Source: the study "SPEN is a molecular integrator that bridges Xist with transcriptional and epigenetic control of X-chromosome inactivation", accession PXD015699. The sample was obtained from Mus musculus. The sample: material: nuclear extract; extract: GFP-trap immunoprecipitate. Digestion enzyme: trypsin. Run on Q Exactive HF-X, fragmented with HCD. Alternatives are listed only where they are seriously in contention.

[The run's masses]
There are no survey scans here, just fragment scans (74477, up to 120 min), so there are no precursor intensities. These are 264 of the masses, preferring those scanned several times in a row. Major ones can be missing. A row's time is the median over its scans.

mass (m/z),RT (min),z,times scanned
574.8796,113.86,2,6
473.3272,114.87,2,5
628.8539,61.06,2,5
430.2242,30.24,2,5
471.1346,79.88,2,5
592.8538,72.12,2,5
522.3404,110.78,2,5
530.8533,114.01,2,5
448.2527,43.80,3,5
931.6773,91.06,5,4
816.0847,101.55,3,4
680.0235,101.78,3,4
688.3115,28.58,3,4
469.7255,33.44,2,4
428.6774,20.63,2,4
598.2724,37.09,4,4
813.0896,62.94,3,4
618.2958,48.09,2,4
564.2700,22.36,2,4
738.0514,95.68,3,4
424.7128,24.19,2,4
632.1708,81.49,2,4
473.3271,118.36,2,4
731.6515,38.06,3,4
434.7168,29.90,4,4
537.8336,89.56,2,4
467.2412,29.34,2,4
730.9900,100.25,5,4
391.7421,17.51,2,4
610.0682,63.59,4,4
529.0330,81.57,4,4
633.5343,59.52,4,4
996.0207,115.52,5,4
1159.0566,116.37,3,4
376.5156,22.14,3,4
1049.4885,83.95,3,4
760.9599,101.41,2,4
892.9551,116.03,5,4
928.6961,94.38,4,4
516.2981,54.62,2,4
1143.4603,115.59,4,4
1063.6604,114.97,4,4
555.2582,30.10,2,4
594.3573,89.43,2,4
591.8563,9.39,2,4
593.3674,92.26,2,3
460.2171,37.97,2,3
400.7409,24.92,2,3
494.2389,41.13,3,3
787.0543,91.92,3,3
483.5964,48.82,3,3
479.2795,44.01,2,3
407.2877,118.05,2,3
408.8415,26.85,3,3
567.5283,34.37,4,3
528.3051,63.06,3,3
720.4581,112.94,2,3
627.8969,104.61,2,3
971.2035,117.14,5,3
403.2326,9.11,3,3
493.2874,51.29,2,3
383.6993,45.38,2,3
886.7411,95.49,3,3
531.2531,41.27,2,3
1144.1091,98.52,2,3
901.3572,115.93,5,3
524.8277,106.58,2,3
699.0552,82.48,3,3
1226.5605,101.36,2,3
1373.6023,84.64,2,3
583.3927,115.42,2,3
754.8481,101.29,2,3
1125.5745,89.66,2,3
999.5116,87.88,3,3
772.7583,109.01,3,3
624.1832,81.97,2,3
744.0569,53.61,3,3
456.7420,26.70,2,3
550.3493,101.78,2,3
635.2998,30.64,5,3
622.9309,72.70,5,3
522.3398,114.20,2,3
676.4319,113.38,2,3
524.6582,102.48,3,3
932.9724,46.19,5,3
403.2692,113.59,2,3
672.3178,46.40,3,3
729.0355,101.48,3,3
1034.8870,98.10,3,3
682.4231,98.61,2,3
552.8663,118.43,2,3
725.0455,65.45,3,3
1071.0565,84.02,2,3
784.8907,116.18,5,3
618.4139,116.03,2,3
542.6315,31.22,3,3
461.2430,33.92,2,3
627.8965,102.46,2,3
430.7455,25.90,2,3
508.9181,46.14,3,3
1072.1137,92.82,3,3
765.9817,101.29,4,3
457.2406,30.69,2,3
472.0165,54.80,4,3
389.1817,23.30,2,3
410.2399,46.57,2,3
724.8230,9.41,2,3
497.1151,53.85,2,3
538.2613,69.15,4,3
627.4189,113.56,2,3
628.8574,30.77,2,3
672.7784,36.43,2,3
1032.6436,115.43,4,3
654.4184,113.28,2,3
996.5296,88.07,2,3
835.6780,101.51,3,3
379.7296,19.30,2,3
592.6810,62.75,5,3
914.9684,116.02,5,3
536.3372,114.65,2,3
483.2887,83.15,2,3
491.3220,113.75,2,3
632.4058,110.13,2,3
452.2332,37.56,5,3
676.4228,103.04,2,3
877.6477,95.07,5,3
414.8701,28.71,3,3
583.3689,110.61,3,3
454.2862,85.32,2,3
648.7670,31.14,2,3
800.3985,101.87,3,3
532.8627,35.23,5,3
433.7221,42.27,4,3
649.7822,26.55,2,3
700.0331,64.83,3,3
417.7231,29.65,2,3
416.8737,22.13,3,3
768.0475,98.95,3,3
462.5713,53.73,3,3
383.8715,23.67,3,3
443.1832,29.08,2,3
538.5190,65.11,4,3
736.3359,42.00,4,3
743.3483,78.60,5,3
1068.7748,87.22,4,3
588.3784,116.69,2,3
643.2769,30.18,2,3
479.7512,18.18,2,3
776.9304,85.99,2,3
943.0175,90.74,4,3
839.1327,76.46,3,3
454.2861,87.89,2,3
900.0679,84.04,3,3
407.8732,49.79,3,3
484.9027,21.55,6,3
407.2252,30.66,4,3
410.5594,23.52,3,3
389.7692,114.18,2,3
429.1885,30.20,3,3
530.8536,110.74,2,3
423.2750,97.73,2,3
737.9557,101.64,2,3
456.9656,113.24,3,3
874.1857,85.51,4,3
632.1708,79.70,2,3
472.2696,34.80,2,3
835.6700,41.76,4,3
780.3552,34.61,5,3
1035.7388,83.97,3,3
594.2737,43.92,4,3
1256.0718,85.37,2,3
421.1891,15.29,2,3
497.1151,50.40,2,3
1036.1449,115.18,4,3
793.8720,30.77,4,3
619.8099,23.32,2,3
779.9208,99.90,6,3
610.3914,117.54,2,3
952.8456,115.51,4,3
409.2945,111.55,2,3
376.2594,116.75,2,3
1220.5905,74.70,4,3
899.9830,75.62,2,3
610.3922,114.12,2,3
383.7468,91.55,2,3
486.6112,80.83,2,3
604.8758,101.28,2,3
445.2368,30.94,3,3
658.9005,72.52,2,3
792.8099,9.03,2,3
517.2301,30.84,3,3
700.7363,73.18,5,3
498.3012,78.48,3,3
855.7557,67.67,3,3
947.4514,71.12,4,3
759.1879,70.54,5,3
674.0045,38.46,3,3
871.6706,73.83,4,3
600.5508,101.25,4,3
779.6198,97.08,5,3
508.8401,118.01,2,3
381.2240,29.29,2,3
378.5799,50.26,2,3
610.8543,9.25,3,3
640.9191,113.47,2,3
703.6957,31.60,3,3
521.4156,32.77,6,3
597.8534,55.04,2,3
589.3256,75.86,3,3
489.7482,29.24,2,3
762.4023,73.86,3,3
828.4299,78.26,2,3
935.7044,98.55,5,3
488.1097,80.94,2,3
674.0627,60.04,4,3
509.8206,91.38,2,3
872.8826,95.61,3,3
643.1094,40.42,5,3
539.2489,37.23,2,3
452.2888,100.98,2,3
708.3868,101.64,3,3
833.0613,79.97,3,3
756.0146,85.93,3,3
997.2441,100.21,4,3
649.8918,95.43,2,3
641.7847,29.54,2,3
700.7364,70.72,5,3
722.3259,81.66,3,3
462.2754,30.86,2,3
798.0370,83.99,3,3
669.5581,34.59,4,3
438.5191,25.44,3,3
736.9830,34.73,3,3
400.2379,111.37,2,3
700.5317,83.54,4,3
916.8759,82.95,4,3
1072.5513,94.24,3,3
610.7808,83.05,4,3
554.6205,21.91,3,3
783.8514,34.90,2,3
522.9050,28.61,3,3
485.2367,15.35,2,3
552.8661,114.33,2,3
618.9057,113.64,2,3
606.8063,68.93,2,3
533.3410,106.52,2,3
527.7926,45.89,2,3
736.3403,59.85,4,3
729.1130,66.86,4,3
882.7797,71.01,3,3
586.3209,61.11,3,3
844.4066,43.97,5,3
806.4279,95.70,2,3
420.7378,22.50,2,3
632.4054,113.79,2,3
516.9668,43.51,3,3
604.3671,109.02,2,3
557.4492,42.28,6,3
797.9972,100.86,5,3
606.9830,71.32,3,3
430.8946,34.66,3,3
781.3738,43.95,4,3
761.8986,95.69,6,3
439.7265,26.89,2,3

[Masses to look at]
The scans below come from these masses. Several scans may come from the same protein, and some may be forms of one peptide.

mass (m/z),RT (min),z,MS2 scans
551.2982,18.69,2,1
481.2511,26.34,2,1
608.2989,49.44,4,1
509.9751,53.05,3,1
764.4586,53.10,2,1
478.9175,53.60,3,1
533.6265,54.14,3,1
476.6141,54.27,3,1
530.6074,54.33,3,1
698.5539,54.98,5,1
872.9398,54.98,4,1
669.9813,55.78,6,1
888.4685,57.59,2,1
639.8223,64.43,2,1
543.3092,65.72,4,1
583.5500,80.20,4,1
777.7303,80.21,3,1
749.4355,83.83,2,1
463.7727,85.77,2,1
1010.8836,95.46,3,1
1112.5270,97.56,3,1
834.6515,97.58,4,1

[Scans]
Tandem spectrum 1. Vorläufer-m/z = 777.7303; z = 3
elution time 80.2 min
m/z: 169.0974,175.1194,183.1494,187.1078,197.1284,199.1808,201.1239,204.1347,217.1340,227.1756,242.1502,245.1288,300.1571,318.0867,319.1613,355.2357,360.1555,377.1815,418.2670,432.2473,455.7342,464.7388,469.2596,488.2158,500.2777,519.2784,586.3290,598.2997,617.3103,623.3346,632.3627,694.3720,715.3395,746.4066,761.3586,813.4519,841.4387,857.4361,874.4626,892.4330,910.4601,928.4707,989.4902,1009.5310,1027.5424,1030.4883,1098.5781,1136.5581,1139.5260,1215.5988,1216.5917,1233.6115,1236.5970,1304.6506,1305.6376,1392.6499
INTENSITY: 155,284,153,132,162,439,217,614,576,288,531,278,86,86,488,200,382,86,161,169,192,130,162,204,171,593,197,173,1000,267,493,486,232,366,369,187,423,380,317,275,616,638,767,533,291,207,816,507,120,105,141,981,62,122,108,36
Top candidate: IQIMHAFSVAPFDQNLSIDGK
ID confidence: 0.99
Source protein: Ubiquitin carboxyl-terminal hydrolase 48 (Usp48, Q3V0C5)
Assigned peaks: y2 +GK 204.13 | y3 +D 319.16 | y4 +I 432.25 | y5 +S 519.28 | y6 +L 632.36 | y7 +N 746.41 | y8 +Q 874.46 | y9 +D 989.49 | y10 +F 1136.56 | y11 +P 1233.61 | y11++ 617.31 | y12 +A 1304.65 | b2 +IQ 242.15 | b3 +I 355.24 | b5 +MH 623.33 | b6 +A 694.37 | b7 +F 841.44 | b8 +S 928.47 | b8++ 464.74 | b9 +V 1027.54 | b10 +A 1098.58 | y2-NH3 187.11 | y8-NH3 857.44 | y11-H2O 1215.60 | y11-NH3 1216.59 | b8-H2O 910.46 | b8-H2O++ 455.73 | b9-H2O 1009.53 | int(AP) 169.10 | int(LS) 201.12 | int(PF-CO) 217.13 | int(PF) 245.13 | int(PFD) 360.16 | int(PFDQ) 488.22 | int(PFDQNL) 715.34

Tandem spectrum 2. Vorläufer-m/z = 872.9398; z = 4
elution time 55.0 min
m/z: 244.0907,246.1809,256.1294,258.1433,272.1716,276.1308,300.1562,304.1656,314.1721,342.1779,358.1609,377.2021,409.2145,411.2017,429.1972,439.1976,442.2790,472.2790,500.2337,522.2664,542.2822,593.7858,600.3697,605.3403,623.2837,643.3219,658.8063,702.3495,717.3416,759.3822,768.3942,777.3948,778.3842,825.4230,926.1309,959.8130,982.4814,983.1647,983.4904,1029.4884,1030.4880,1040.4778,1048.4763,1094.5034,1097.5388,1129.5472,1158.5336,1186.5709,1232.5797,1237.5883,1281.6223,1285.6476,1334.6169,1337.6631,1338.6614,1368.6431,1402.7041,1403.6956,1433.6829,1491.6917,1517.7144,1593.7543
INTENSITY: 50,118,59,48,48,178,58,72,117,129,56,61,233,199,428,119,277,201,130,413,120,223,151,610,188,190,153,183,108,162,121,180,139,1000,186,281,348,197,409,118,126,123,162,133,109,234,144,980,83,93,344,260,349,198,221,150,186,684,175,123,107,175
Top candidate: AELDIATTPELQKHLEHAASTSDDLSDKPEVK
ID confidence: 0.90
Source protein: Lysine-specific demethylase 3A (Kdm3a, Q6PCM1)
Assigned peaks: y2 +VK 246.18 | y4 +PE 472.28 | y5 +K 600.37 | y11 1232.58 | y14 +AST 1491.69 | y24++ 1337.66 | y27+++ +ATT 983.16 | b3 +AEL 314.17 | b4 +D 429.20 | b5 +I 542.28 | y12-NH3++ 658.81 | y27+++ iso1 983.49

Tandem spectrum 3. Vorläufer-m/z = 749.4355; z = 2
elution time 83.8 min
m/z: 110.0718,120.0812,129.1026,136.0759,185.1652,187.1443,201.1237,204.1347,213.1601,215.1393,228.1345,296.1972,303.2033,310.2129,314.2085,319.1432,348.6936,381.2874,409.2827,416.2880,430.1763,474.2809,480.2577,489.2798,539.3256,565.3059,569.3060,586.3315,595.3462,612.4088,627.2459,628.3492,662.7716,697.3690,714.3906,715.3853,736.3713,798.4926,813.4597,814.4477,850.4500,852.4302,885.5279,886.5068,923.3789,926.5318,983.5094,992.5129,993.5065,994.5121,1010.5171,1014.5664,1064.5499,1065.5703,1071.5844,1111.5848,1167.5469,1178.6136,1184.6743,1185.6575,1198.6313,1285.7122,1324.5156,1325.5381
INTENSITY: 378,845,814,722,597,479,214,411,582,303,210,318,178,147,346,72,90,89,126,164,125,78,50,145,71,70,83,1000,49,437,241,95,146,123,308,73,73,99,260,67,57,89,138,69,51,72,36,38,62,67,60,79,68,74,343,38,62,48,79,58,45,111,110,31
Top candidate: VLTLGESWPVLVGK
ID confidence: 0.99
Source protein: Lysine-specific demethylase 3A (Kdm3a, Q6PCM1)
Assigned peaks: y2 +GK 204.13 | y3 +V 303.20 | y4 +L 416.29 | y6 +PV 612.41 | y7 +W 798.49 | y8 +S 885.53 | y9 +E 1014.57 | y10 +G 1071.58 | y11 +L 1184.67 | y12 +T 1285.71 | b2 +VL 213.16 | b3 +T 314.21 | y1-H2O 129.10 | b3-H2O 296.20 | b4-H2O 409.28 | b6-H2O 595.35 | a2 185.17 | int(PVL) 310.21

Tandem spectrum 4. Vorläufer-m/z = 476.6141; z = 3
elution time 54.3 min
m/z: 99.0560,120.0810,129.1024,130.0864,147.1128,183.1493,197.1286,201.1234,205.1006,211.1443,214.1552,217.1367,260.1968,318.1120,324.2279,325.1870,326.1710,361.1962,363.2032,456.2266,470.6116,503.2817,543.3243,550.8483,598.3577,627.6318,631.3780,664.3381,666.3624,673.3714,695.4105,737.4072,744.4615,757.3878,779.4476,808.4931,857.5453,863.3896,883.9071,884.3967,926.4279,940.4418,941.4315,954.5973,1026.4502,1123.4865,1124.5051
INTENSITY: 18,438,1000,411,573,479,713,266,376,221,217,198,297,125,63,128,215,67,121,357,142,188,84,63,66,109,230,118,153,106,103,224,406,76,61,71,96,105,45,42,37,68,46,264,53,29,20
Top candidate: QLTMPILKNEIK
ID confidence: 0.99
Source protein: Lysine-specific demethylase 3A (Kdm3a, Q6PCM1)
Assigned peaks: y1 +K 147.11 | y2 +I 260.20 | y4 +NE 503.28 | y5 +K 631.38 | y6 +L 744.46 | y7 +I 857.55 | y8 +P 954.60 | y9++ +M 543.32 | y1-H2O 129.10 | y1-NH3 130.09 | b3-H2O 325.19 | b3-NH3 326.17 | b4-H2O 456.23 | b6-H2O 666.36 | b7-H2O 779.45 | a2 214.16 | precursor-H2O+++ 470.61 | int(PI-CO) 183.15 | int(PI) 211.14 | int(PIL) 324.23 | int(PILKNE) 695.41

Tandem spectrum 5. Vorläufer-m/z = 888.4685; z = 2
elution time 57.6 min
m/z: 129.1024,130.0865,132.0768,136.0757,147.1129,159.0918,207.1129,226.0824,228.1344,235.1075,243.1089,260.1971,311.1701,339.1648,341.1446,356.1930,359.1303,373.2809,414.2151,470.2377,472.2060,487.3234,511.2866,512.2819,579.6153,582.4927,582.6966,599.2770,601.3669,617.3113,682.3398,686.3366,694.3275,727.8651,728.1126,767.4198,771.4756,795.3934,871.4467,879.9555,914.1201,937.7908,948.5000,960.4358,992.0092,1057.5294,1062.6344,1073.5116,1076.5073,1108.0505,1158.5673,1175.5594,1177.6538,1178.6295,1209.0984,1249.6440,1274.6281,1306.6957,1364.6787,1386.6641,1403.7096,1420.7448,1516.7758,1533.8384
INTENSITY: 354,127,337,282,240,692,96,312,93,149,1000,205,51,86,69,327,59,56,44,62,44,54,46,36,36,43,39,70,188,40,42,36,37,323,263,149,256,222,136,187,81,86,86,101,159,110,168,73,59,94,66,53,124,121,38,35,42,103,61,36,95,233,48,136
Top candidate: NQLNEDYKAVNNLLK
ID confidence: 0.99
Source protein: Ubiquitin carboxyl-terminal hydrolase 48 (Usp48, Q3V0C5)
Assigned peaks: y1 +K 147.11 | y2 +L 260.20 | y3 +L 373.28 | y4 +N 487.32 | y5 +N 601.37 | y7 +AV 771.48 | y9 +YK 1062.63 | y10 +D 1177.65 | y11 +E 1306.70 | y12 +N 1420.74 | y13 +L 1533.84 | y13++ 767.42 | b2 +NQ 243.11 | b3 +L 356.19 | b4 +N 470.24 | b5 +E 599.28 | b9 1076.51 | b10 +V 1175.56 | y1-H2O 129.10 | y1-NH3 130.09 | y12-NH3 1403.71 | y13-NH3 1516.78 | b2-NH3 226.08 | b3-NH3 339.16 | precursor-NH3++ 879.96 | int(LN) 228.13 | int(LNED) 472.21 | Imm-Y 136.08

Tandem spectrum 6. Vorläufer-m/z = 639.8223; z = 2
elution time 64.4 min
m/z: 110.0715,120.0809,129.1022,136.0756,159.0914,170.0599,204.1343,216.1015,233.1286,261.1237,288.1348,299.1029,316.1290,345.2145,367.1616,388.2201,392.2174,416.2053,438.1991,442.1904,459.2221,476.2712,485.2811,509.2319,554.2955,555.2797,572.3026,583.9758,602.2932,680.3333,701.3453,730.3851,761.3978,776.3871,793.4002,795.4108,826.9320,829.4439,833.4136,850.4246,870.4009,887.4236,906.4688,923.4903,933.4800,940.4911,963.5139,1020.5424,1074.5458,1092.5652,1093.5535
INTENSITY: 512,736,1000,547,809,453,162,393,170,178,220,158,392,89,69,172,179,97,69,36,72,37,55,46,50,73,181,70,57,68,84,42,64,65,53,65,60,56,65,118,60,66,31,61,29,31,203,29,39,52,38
Top candidate: WELSKDQPYL
ID confidence: 0.90
Source protein: NADH dehydrogenase [ubiquinone] 1 alpha subcomplex subunit 7 (Ndufa7, Q9Z1P6)
Assigned peaks: y3 +PYL 392.22 | y7 850.42 | y8 +L 963.51 | y9 +E 1092.57 | b2 +WE 316.13 | b7 887.42 | y9-H2O 1074.55 | b7-NH3 870.40 | a2 288.13 | int(SKDQ) 459.22 | Imm-Y 136.08 | Imm-W 159.09

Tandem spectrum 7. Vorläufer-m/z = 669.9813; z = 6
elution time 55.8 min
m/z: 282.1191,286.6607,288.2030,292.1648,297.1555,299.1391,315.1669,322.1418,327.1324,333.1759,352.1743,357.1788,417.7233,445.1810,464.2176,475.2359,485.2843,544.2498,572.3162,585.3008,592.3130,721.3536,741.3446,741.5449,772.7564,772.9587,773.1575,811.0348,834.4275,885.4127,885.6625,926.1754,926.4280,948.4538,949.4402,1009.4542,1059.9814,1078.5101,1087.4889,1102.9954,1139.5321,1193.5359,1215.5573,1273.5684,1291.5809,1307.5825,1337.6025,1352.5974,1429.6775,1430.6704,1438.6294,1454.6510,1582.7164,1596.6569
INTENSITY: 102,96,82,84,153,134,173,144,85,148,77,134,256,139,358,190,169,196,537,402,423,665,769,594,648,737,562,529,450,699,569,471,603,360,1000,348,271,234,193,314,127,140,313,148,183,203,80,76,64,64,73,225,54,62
Top candidate: GVSAYSGHYIAHVKDPQSGEWYKFNDEDIEKMEGK
ID confidence: 0.90
Source protein: Ubiquitin carboxyl-terminal hydrolase 48 (Usp48, Q3V0C5)
Assigned peaks: y3 +EGK 333.18 | y4 +M 464.22 | y5 +K 592.31 | y6 +E 721.35 | y7 +I 834.43 | y7++ 417.72 | y8++ +D 475.24 | y9 +E 1078.51 | y10 +D 1193.54 | y11 +N 1307.58 | y12 +F 1454.65 | y18++ 1103.00 | y20++ +PQ 1215.56 | b4 315.17 | y6-H2O++ 352.17 | b4-H2O 297.16 | int(SGH) 282.12 | int(SAY) 322.14 | int(YSGH) 445.18

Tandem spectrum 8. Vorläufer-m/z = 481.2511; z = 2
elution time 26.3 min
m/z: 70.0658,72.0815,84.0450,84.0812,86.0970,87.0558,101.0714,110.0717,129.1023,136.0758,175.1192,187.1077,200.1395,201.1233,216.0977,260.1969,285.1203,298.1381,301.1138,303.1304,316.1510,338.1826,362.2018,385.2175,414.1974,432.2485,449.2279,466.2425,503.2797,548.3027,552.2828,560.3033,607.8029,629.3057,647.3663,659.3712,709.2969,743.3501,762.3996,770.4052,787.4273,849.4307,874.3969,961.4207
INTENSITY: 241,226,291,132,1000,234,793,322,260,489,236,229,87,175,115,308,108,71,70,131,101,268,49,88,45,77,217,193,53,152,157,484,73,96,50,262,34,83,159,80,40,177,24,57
Top candidate: SSQVGAGDLK
ID confidence: 0.99
Source protein: Lysine-specific demethylase 3A (Kdm3a, Q6PCM1)
Assigned peaks: y2 +LK 260.20 | y4 +GD 432.25 | y5 +A 503.28 | y6 +G 560.30 | y7 +V 659.37 | y8 +Q 787.43 | b3 +SSQ 303.13 | y1-H2O 129.10 | y8-NH3 770.41 | y8-H2O++ 385.22 | b3-H2O 285.12 | int(GAGD) 301.11 | Imm-V 72.08 | Imm-Q-NH3 84.05 | Imm-K-NH3 84.08 | Imm-L/I 86.10 | Imm-Q 101.07
Likely also present: NTEHSMNYQYR [z=3] - y1 175.12 | b2 216.10 | y2 338.18 | y3 466.24 | y4 629.31 | y5 743.35 | y7 961.42

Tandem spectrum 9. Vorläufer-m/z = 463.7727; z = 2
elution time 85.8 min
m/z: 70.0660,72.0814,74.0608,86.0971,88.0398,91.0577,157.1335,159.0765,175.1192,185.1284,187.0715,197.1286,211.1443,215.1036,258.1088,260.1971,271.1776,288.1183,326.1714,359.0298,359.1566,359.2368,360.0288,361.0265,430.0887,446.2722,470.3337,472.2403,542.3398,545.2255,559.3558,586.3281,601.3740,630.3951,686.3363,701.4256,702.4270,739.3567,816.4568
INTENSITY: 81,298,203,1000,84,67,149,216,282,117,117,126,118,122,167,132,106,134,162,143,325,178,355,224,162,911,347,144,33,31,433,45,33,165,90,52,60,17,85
Top candidate: [Gln->pyro-Glu]-QLTMPILK
ID confidence: 0.98
Source protein: Lysine-specific demethylase 3A (Kdm3a, Q6PCM1)
Assigned peaks: y2 +LK 260.20 | y4 +PI 470.33 | y5 +M 601.37 | y6 +T 702.43 | b3 +[Gln->pyro-Glu]-QLT 326.17 | a2 197.13 | Imm-P 70.07 | Imm-T 74.06 | Imm-L/I 86.10
Likely also present: TGEAIVDAALSALR [z=3] - b2 159.08 | y1 175.12 | b3 288.12 | b4 359.16 | y4 446.27 | b5 472.24 | y5 559.36 | y6 630.40 | b7 686.34 | y8 816.46

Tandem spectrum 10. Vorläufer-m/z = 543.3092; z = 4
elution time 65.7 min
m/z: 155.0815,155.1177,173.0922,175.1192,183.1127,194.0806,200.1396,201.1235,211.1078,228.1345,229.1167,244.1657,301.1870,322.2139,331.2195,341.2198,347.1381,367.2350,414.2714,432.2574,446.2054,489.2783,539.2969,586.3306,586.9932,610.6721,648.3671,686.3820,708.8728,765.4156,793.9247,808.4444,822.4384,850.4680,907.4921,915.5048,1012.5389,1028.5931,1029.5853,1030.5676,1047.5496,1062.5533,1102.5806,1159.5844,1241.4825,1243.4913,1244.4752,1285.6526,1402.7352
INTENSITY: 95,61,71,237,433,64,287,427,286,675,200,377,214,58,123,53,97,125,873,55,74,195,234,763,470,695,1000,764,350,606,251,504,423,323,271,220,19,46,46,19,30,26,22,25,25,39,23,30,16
Top candidate: LNLASRLPNYFVRPDLGPK
ID confidence: 0.99
Source protein: Lysine-specific demethylase 3A (Kdm3a, Q6PCM1)
Assigned peaks: y2 +PK 244.17 | y3 +G 301.19 | y4 +L 414.27 | y9 1028.59 | y15+++ 586.99 | y16++ +A 915.50 | y16+++ 610.67 | y17+++ +L 648.37 | y18+++ +N 686.38 | b2 +LN 228.13 | b3 +L 341.22 | y8-H2O++ 432.26 | b2-NH3 211.11 | a2 200.14 | int(GP) 155.08 | int(DL-CO) 201.12 | int(DL) 229.12

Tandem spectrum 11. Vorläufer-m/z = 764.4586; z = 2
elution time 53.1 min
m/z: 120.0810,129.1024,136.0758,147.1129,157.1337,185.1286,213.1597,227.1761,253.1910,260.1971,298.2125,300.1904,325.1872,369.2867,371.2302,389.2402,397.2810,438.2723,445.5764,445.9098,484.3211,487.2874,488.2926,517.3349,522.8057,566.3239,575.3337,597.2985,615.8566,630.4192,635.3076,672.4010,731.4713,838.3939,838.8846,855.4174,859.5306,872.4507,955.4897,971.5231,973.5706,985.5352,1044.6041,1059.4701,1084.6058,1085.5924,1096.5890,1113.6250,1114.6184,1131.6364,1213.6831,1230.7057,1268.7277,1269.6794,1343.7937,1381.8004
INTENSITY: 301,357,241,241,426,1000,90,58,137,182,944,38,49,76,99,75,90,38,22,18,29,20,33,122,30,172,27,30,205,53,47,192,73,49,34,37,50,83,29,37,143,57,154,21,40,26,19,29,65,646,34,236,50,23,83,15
Top candidate: ALLVSANQTLKELK
ID confidence: 0.99
Source protein: Ubiquitin carboxyl-terminal hydrolase 48 (Usp48, Q3V0C5)
Assigned peaks: y1 +K 147.11 | y2 +L 260.20 | y3 +E 389.24 | y4 +K 517.33 | y5 +L 630.42 | y6 +T 731.47 | y7 +Q 859.53 | y8 +N 973.57 | y8++ 487.29 | y9 +A 1044.60 | y9++ 522.81 | y10 +S 1131.64 | y10++ 566.32 | y11 +V 1230.71 | y11++ 615.86 | y12 +L 1343.79 | y12++ 672.40 | b2 +AL 185.13 | b3 +L 298.21 | b4 +V 397.28 | b12 1268.73 | b13 +L 1381.80 | y1-H2O 129.10 | y3-H2O 371.23 | y10-H2O 1113.63 | y10-NH3 1114.62 | y11-NH3 1213.68 | a2 157.13 | a4 369.29 | int(LV) 213.16 | int(LL) 227.18 | int(LVS) 300.19

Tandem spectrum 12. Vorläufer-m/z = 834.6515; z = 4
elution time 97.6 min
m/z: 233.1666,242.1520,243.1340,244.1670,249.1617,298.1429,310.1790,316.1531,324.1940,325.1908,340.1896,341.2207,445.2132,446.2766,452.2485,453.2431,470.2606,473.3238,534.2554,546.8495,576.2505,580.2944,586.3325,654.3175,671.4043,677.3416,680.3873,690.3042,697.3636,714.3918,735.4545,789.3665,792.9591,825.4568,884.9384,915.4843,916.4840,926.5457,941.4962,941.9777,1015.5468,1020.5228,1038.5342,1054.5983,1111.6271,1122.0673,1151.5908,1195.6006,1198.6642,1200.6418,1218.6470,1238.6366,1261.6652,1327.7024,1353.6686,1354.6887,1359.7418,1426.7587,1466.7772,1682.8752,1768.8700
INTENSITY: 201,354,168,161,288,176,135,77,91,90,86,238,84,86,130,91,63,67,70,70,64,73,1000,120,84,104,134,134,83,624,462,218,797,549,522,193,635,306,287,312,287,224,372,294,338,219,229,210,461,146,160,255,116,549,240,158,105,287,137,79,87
Top candidate: SAPAEFMNVSGESFISSQLDSLSDDFTGLRK
ID confidence: 0.90
Source protein: Integrator complex subunit 6-like (Ints6l, Q8BND4)
Assigned peaks: y4 473.32 | y9 1038.53 | y10 +L 1151.59 | y11 +S 1238.64 | y12 +D 1353.67 | y12++ 677.34 | y13 +L 1466.78 | y16 +SSQ 1768.87 | y16++ 884.94 | y17++ +I 941.50 | y9-H2O 1020.52

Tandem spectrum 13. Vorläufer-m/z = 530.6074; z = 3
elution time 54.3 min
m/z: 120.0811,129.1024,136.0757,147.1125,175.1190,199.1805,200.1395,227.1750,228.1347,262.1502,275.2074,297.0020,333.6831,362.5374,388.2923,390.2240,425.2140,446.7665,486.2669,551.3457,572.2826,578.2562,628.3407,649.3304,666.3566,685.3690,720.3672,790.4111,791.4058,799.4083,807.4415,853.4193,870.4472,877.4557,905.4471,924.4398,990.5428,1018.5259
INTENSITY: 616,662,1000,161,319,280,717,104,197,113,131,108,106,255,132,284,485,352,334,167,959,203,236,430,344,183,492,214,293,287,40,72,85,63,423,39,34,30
Top candidate: RISEYAANIFYSR
ID confidence: 0.99
Source protein: Ubiquitin carboxyl-terminal hydrolase 48 (Usp48, Q3V0C5)
Assigned peaks: y1 +R 175.12 | y2 +S 262.15 | y3 +Y 425.21 | y4 +F 572.28 | y5 +I 685.37 | y6 +N 799.41 | y7 +A 870.45 | b4 486.27 | b5 +Y 649.33 | b6 +A 720.37 | b7 +A 791.41 | b8 +N 905.45 | b9 +I 1018.53 | y7-NH3 853.42 | a8 877.46 | a9 990.54 | int(NI-CO) 200.14 | int(NI) 228.13 | Imm-F 120.08 | Imm-Y 136.08

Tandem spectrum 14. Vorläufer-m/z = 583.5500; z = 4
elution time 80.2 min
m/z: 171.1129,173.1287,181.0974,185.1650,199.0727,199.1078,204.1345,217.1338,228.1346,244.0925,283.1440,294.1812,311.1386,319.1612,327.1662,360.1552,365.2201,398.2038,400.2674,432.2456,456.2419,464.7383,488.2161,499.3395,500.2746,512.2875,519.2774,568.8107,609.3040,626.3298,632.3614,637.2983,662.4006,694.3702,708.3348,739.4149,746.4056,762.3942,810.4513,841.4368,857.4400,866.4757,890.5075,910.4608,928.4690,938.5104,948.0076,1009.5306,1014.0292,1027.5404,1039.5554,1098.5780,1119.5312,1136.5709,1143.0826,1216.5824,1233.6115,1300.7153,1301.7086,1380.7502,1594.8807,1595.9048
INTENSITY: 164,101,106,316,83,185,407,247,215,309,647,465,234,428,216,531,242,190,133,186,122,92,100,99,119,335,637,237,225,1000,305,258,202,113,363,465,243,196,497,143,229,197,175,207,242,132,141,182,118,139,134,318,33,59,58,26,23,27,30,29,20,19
The same neutral mass as scan 1, in a different charge state and at about the same time. Shared peaks include scan 1's b10, y2, y3, y4, y5, y6, y7 and y11.
Top candidate: IQIMHAFSVAPFDQNLSIDGK
ID confidence: 0.99
Source protein: Ubiquitin carboxyl-terminal hydrolase 48 (Usp48, Q3V0C5)
Assigned peaks: y2 +GK 204.13 | y3 +D 319.16 | y4 +I 432.25 | y5 +S 519.28 | y6 +L 632.36 | y7 +N 746.41 | y11 1233.61 | b6 694.37 | b7 +F 841.44 | b8 +S 928.47 | b8++ 464.74 | b9 +V 1027.54 | b10 +A 1098.58 | y8-NH3 857.44 | y10-NH3 1119.53 | y11-NH3 1216.58 | b8-H2O 910.46 | b9-H2O 1009.53 | int(PFD) 360.16 | int(PFDQ) 488.22

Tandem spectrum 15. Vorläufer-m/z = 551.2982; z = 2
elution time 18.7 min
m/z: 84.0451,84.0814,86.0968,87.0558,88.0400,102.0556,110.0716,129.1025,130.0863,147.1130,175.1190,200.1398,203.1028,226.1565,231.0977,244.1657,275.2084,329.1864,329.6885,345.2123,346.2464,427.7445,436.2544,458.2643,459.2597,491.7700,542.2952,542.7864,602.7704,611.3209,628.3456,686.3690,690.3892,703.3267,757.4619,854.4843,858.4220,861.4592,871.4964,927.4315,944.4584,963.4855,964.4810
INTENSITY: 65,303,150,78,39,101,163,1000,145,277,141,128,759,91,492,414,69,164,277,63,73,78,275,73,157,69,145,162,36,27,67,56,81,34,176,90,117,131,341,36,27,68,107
Top candidate: TENGLKNTPK
ID confidence: 0.99
Source protein: Lysine-specific demethylase 3A (Kdm3a, Q6PCM1)
Assigned peaks: y1 +K 147.11 | y2 +P 244.17 | y3 +T 345.21 | y4 +N 459.26 | y7 +GLK 757.46 | y8 +N 871.50 | y8++ 436.25 | b2 +TE 231.10 | b8 858.42 | y1-H2O 129.10 | y1-NH3 130.09 | y2-H2O 226.16 | y8-NH3 854.48 | y8-NH3++ 427.74 | y9-H2O++ 491.77 | a2 203.10 | precursor-H2O++ 542.30 | precursor-NH3++ 542.79 | Imm-E-H2O 84.05 | Imm-K-NH3 84.08 | Imm-L/I 86.10 | Imm-N 87.06 | Imm-E 102.06

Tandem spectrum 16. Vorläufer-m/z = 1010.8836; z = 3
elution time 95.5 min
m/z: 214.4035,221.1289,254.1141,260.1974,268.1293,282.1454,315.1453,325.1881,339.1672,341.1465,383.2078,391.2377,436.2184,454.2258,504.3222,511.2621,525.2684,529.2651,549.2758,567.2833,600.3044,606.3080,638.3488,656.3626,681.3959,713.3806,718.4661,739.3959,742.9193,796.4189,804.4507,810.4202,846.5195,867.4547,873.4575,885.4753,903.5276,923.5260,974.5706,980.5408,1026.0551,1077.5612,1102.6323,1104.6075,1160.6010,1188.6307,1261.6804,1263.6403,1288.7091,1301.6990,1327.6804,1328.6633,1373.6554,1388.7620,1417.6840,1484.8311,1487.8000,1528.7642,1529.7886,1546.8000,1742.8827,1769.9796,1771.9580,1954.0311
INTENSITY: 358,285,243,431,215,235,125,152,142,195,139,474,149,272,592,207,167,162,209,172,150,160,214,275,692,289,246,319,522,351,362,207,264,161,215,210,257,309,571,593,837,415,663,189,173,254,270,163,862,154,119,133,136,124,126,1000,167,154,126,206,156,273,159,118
Top candidate: ALPSSSLGPLGPPSPSTPVWQQQTILMLK
ID confidence: 0.99
Source protein: Suppressor APC domain-containing protein 2 (Sapcd2, Q9D818)
Assigned peaks: y2 +LK 260.20 | y3 +M 391.24 | y4 +L 504.32 | y7 +QTI 846.52 | y8 +Q 974.57 | y9 +Q 1102.63 | y10 +W 1288.71 | y12 +PV 1484.83 | y12++ 742.92 | y15 +PST 1769.98 | y17 +PS 1954.03 | y18++ +P 1026.06 | b7 656.36 | b8 +G 713.38 | b10 +PL 923.53 | b11 +G 980.54 | b14 +PPS 1261.68 | b17 +PST 1546.80 | b6-H2O 525.27 | b7-H2O 638.35 | int(PPS) 282.15 | int(WQ) 315.15 | int(GPLG) 325.19 | int(GPPS) 339.17 | int(PVW) 383.21 | int(PSSSLG) 529.27

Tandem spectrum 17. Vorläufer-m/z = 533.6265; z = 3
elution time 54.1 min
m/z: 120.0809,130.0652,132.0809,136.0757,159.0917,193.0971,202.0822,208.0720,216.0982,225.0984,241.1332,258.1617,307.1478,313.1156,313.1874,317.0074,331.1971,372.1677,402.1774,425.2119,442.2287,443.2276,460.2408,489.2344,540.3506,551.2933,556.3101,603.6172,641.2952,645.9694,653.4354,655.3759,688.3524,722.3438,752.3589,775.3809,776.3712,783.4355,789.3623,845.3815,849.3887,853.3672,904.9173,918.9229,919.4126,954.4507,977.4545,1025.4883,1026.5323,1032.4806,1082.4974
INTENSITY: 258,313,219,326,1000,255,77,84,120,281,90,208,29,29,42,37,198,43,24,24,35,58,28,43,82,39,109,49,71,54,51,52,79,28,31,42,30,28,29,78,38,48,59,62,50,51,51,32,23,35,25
Top candidate: KLQLGIEEDLEPSK
ID confidence: 0.90
Source protein: Ubiquitin carboxyl-terminal hydrolase 48 (Usp48, Q3V0C5)
Assigned peaks: y3 +PSK 331.20 | y4 +E 460.24 | y6 +DL 688.35 | b5 540.35 | b6 +I 653.44 | y3-H2O 313.19 | y4-H2O 442.23

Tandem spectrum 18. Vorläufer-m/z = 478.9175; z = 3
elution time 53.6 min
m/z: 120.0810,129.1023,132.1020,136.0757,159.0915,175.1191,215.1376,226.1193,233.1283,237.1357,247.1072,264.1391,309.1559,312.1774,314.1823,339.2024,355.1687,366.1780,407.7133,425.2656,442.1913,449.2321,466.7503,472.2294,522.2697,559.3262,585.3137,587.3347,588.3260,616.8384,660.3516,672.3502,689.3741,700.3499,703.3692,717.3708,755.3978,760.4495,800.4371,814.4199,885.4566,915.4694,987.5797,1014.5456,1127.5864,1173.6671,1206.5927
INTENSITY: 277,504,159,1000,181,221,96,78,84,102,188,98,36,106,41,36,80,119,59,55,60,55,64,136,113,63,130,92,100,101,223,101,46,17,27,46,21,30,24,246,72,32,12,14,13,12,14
Top candidate: RWELSKDQPYL
ID confidence: 0.99
Source protein: NADH dehydrogenase [ubiquinone] 1 alpha subcomplex subunit 7 (Ndufa7, Q9Z1P6)
Assigned peaks: y1 +L 132.10 | b3 +RWE 472.23 | b4 +L 585.31 | b5 +S 672.35 | b6 +K 800.44 | b7 +D 915.47 | b8++ +Q 522.27 | b7-H2O++ 449.23 | Imm-Y 136.08 | Imm-W 159.09

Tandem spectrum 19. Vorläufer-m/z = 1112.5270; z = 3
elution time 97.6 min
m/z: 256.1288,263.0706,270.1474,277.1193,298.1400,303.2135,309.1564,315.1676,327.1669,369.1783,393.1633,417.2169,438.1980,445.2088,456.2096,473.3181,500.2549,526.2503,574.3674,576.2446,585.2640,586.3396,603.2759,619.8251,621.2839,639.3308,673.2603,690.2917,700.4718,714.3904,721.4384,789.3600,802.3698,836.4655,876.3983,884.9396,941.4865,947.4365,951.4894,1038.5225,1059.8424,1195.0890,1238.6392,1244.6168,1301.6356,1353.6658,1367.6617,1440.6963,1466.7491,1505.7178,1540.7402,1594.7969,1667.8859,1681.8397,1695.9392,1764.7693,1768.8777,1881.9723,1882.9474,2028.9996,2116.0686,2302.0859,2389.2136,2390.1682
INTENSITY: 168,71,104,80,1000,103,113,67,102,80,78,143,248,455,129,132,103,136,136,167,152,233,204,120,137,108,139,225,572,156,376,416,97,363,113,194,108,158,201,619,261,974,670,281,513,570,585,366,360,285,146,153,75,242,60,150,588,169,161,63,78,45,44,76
Same neutral mass as scan 12, at another charge and at about the same time. Recurring here: that scan's y4, y9, y11, y12, y13, y16, y16++ and y17++.
Top candidate: SAPAEFMNVSGESFISSQLDSLSDDFTGLRK
ID confidence: 0.99
Source protein: Integrator complex subunit 6-like (Ints6l, Q8BND4)
Assigned peaks: y2 +RK 303.21 | y4 +GL 473.32 | y5 +T 574.37 | y6 +F 721.44 | y7 +D 836.47 | y8 +D 951.49 | y9 +S 1038.52 | y11 +SL 1238.64 | y11++ 619.83 | y12 +D 1353.67 | y13 +L 1466.75 | y14 +Q 1594.80 | y15 +S 1681.84 | y16 +S 1768.88 | y16++ 884.94 | y17 +I 1881.97 | y17++ 941.49 | y18 +F 2029.00 | y19 +S 2116.07 | y21 +GE 2302.09 | y22++ +S 1195.09 | y23++ +V 1244.62 | y24++ +N 1301.64 | y26++ +FM 1440.70 | y28++ +AE 1540.74 | y29+++ +P 1059.84 | b3 +SAP 256.13 | b4 +A 327.17 | b5 +E 456.21 | b6 +F 603.28 | b9 +MNV 947.44 | b4-H2O 309.16 | b5-H2O 438.20 | b6-H2O 585.26 | int(EF) 277.12 | int(PAE) 298.14 | int(APAE) 369.18 | int(PAEF) 445.21 | int(PAEFMN) 690.29

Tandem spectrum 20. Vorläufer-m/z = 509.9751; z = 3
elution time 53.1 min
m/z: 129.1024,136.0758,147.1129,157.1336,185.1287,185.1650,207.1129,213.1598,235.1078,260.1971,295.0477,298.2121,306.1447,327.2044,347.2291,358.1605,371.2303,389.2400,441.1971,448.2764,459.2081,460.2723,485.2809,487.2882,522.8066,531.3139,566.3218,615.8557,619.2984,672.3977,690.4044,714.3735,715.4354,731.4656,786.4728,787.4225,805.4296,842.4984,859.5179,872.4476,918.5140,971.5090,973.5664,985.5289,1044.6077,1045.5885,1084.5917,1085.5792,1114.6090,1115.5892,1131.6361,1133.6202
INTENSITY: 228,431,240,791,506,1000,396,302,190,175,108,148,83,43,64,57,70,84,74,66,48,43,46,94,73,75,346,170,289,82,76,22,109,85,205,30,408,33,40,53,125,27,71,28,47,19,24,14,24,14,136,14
Same neutral mass as scan 11, in a different charge state and at about the same time. The peaks in common include scan 11's y8, y8++, y9, y9++, y10, y10++, y11++ and y12++.
Top candidate: ALLVSANQTLKELK
ID confidence: 0.99
Source protein: Ubiquitin carboxyl-terminal hydrolase 48 (Usp48, Q3V0C5)
Assigned peaks: y1 +K 147.11 | y2 +L 260.20 | y3 +E 389.24 | y6 +TLK 731.47 | y7 +Q 859.52 | y8 +N 973.57 | y8++ 487.29 | y9 +A 1044.61 | y9++ 522.81 | y10 +S 1131.64 | y10++ 566.32 | y11++ +V 615.86 | y12++ +L 672.40 | b2 +AL 185.13 | b3 +L 298.21 | y1-H2O 129.10 | y3-H2O 371.23 | y7-NH3 842.50 | y10-NH3 1114.61 | a2 157.13
Likely also present: VLDELTLSK [z=2] - b2 213.16 | y3 347.23 | y4 448.28 | y6 690.40 | y7 805.43 | y8 918.51

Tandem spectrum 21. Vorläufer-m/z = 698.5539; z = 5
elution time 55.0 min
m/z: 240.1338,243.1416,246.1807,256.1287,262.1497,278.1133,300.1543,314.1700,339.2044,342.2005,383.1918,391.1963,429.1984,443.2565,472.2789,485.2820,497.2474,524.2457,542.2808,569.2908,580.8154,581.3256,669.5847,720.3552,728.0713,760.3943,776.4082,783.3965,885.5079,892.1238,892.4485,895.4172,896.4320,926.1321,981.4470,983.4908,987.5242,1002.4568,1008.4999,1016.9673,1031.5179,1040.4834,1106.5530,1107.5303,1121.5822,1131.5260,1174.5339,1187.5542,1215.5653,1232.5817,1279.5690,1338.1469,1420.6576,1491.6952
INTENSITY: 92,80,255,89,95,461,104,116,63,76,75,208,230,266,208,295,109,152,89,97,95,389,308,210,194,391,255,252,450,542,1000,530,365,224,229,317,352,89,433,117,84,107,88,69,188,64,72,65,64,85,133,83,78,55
Same neutral mass as scan 2, in a different charge state and at about the same time. Shared peaks include that scan's b3, b4, b5, y2, y4, y11 and y14.
Top candidate: AELDIATTPELQKHLEHAASTSDDLSDKPEVK
ID confidence: 0.90
Source protein: Lysine-specific demethylase 3A (Kdm3a, Q6PCM1)
Assigned peaks: y2 +VK 246.18 | y4 +PE 472.28 | y11 1232.58 | y13 +ST 1420.66 | y14 +A 1491.70 | y24+++ 892.12 | b3 +AEL 314.17 | b4 +D 429.20 | b5 +I 542.28 | b25+++ 896.43 | y11-NH3 1215.57

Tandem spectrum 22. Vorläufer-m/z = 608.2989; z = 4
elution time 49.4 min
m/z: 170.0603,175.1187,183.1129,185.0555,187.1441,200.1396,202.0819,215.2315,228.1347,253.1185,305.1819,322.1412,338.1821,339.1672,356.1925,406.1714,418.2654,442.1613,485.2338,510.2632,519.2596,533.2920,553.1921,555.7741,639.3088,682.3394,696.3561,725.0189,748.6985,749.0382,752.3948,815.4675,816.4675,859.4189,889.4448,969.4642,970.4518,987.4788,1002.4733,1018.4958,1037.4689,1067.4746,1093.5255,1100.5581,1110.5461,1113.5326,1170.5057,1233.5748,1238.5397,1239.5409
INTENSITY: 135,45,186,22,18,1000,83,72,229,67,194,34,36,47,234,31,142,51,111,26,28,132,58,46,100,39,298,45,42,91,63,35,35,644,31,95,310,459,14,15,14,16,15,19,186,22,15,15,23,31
Top candidate: WAETVRPEEVSQEHIETAYR
ID confidence: 0.90
Source protein: Ubiquitin carboxyl-terminal hydrolase 48 (Usp48, Q3V0C5)
Assigned peaks: y1 +R 175.12 | y2 +Y 338.18 | y4 +TA 510.26 | y5 +E 639.31 | y6 +I 752.39 | y7 +H 889.44 | y8 +E 1018.50 | y10 +SQ 1233.57 | y18+++ 725.02 | y19+++ +A 748.70 | b8 969.46 | b8++ 485.23 | y19-H2O++ 1113.53 | b17-H2O++ 1002.47 | y19+++ iso1 749.04

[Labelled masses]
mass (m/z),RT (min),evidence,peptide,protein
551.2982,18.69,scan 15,TENGLKNTPK,Kdm3a
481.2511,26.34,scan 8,SSQVGAGDLK,Kdm3a
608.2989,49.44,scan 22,WAETVRPEEVSQEHIETAYR,Usp48
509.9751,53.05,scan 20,ALLVSANQTLKELK,Usp48
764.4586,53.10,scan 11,ALLVSANQTLKELK,Usp48
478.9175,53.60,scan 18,RWELSKDQPYL,Ndufa7
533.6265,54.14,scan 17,KLQLGIEEDLEPSK,Usp48
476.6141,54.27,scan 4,QLTMPILKNEIK,Kdm3a
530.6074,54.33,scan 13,RISEYAANIFYSR,Usp48
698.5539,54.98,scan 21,AELDIATTPELQKHLEHAASTSDDLSDKPEVK,Kdm3a
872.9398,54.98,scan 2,AELDIATTPELQKHLEHAASTSDDLSDKPEVK,Kdm3a
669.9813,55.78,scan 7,GVSAYSGHYIAHVKDPQSGEWYKFNDEDIEKMEGK,Usp48
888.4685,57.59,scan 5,NQLNEDYKAVNNLLK,Usp48
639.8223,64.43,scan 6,WELSKDQPYL,Ndufa7
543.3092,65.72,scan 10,LNLASRLPNYFVRPDLGPK,Kdm3a
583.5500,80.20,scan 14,IQIMHAFSVAPFDQNLSIDGK,Usp48
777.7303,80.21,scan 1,IQIMHAFSVAPFDQNLSIDGK,Usp48
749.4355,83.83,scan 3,VLTLGESWPVLVGK,Kdm3a
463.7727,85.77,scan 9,[Gln->pyro-Glu]-QLTMPILK,Kdm3a
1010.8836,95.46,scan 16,ALPSSSLGPLGPPSPSTPVWQQQTILMLK,Sapcd2
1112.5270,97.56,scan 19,SAPAEFMNVSGESFISSQLDSLSDDFTGLRK,Ints6l
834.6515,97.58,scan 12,SAPAEFMNVSGESFISSQLDSLSDDFTGLRK,Ints6l

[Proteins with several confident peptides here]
- Scans 1, 5, 7, 11, 13, 14, 17, 20 and 22: 7 peptides of Ubiquitin carboxyl-terminal hydrolase 48 (Usp48, Q3V0C5). These scans cover residues 14-33, 346-394, 528-540, 568-582 and 963-997 of its 1052 residues.
- Scans 2, 3, 4, 8, 9, 10, 15 and 21: 7 peptides of Lysine-specific demethylase 3A (Kdm3a, Q6PCM1). These scans cover residues 2-15, 373-382, 427-458, 840-851, 896-905 and 1083-1101 of its 1323 residues.
- Scans 6 and 18: 2 peptides of NADH dehydrogenase [ubiquinone] 1 alpha subcomplex subunit 7 (Ndufa7, Q9Z1P6). These scans cover residues 103-113 of its 113 residues.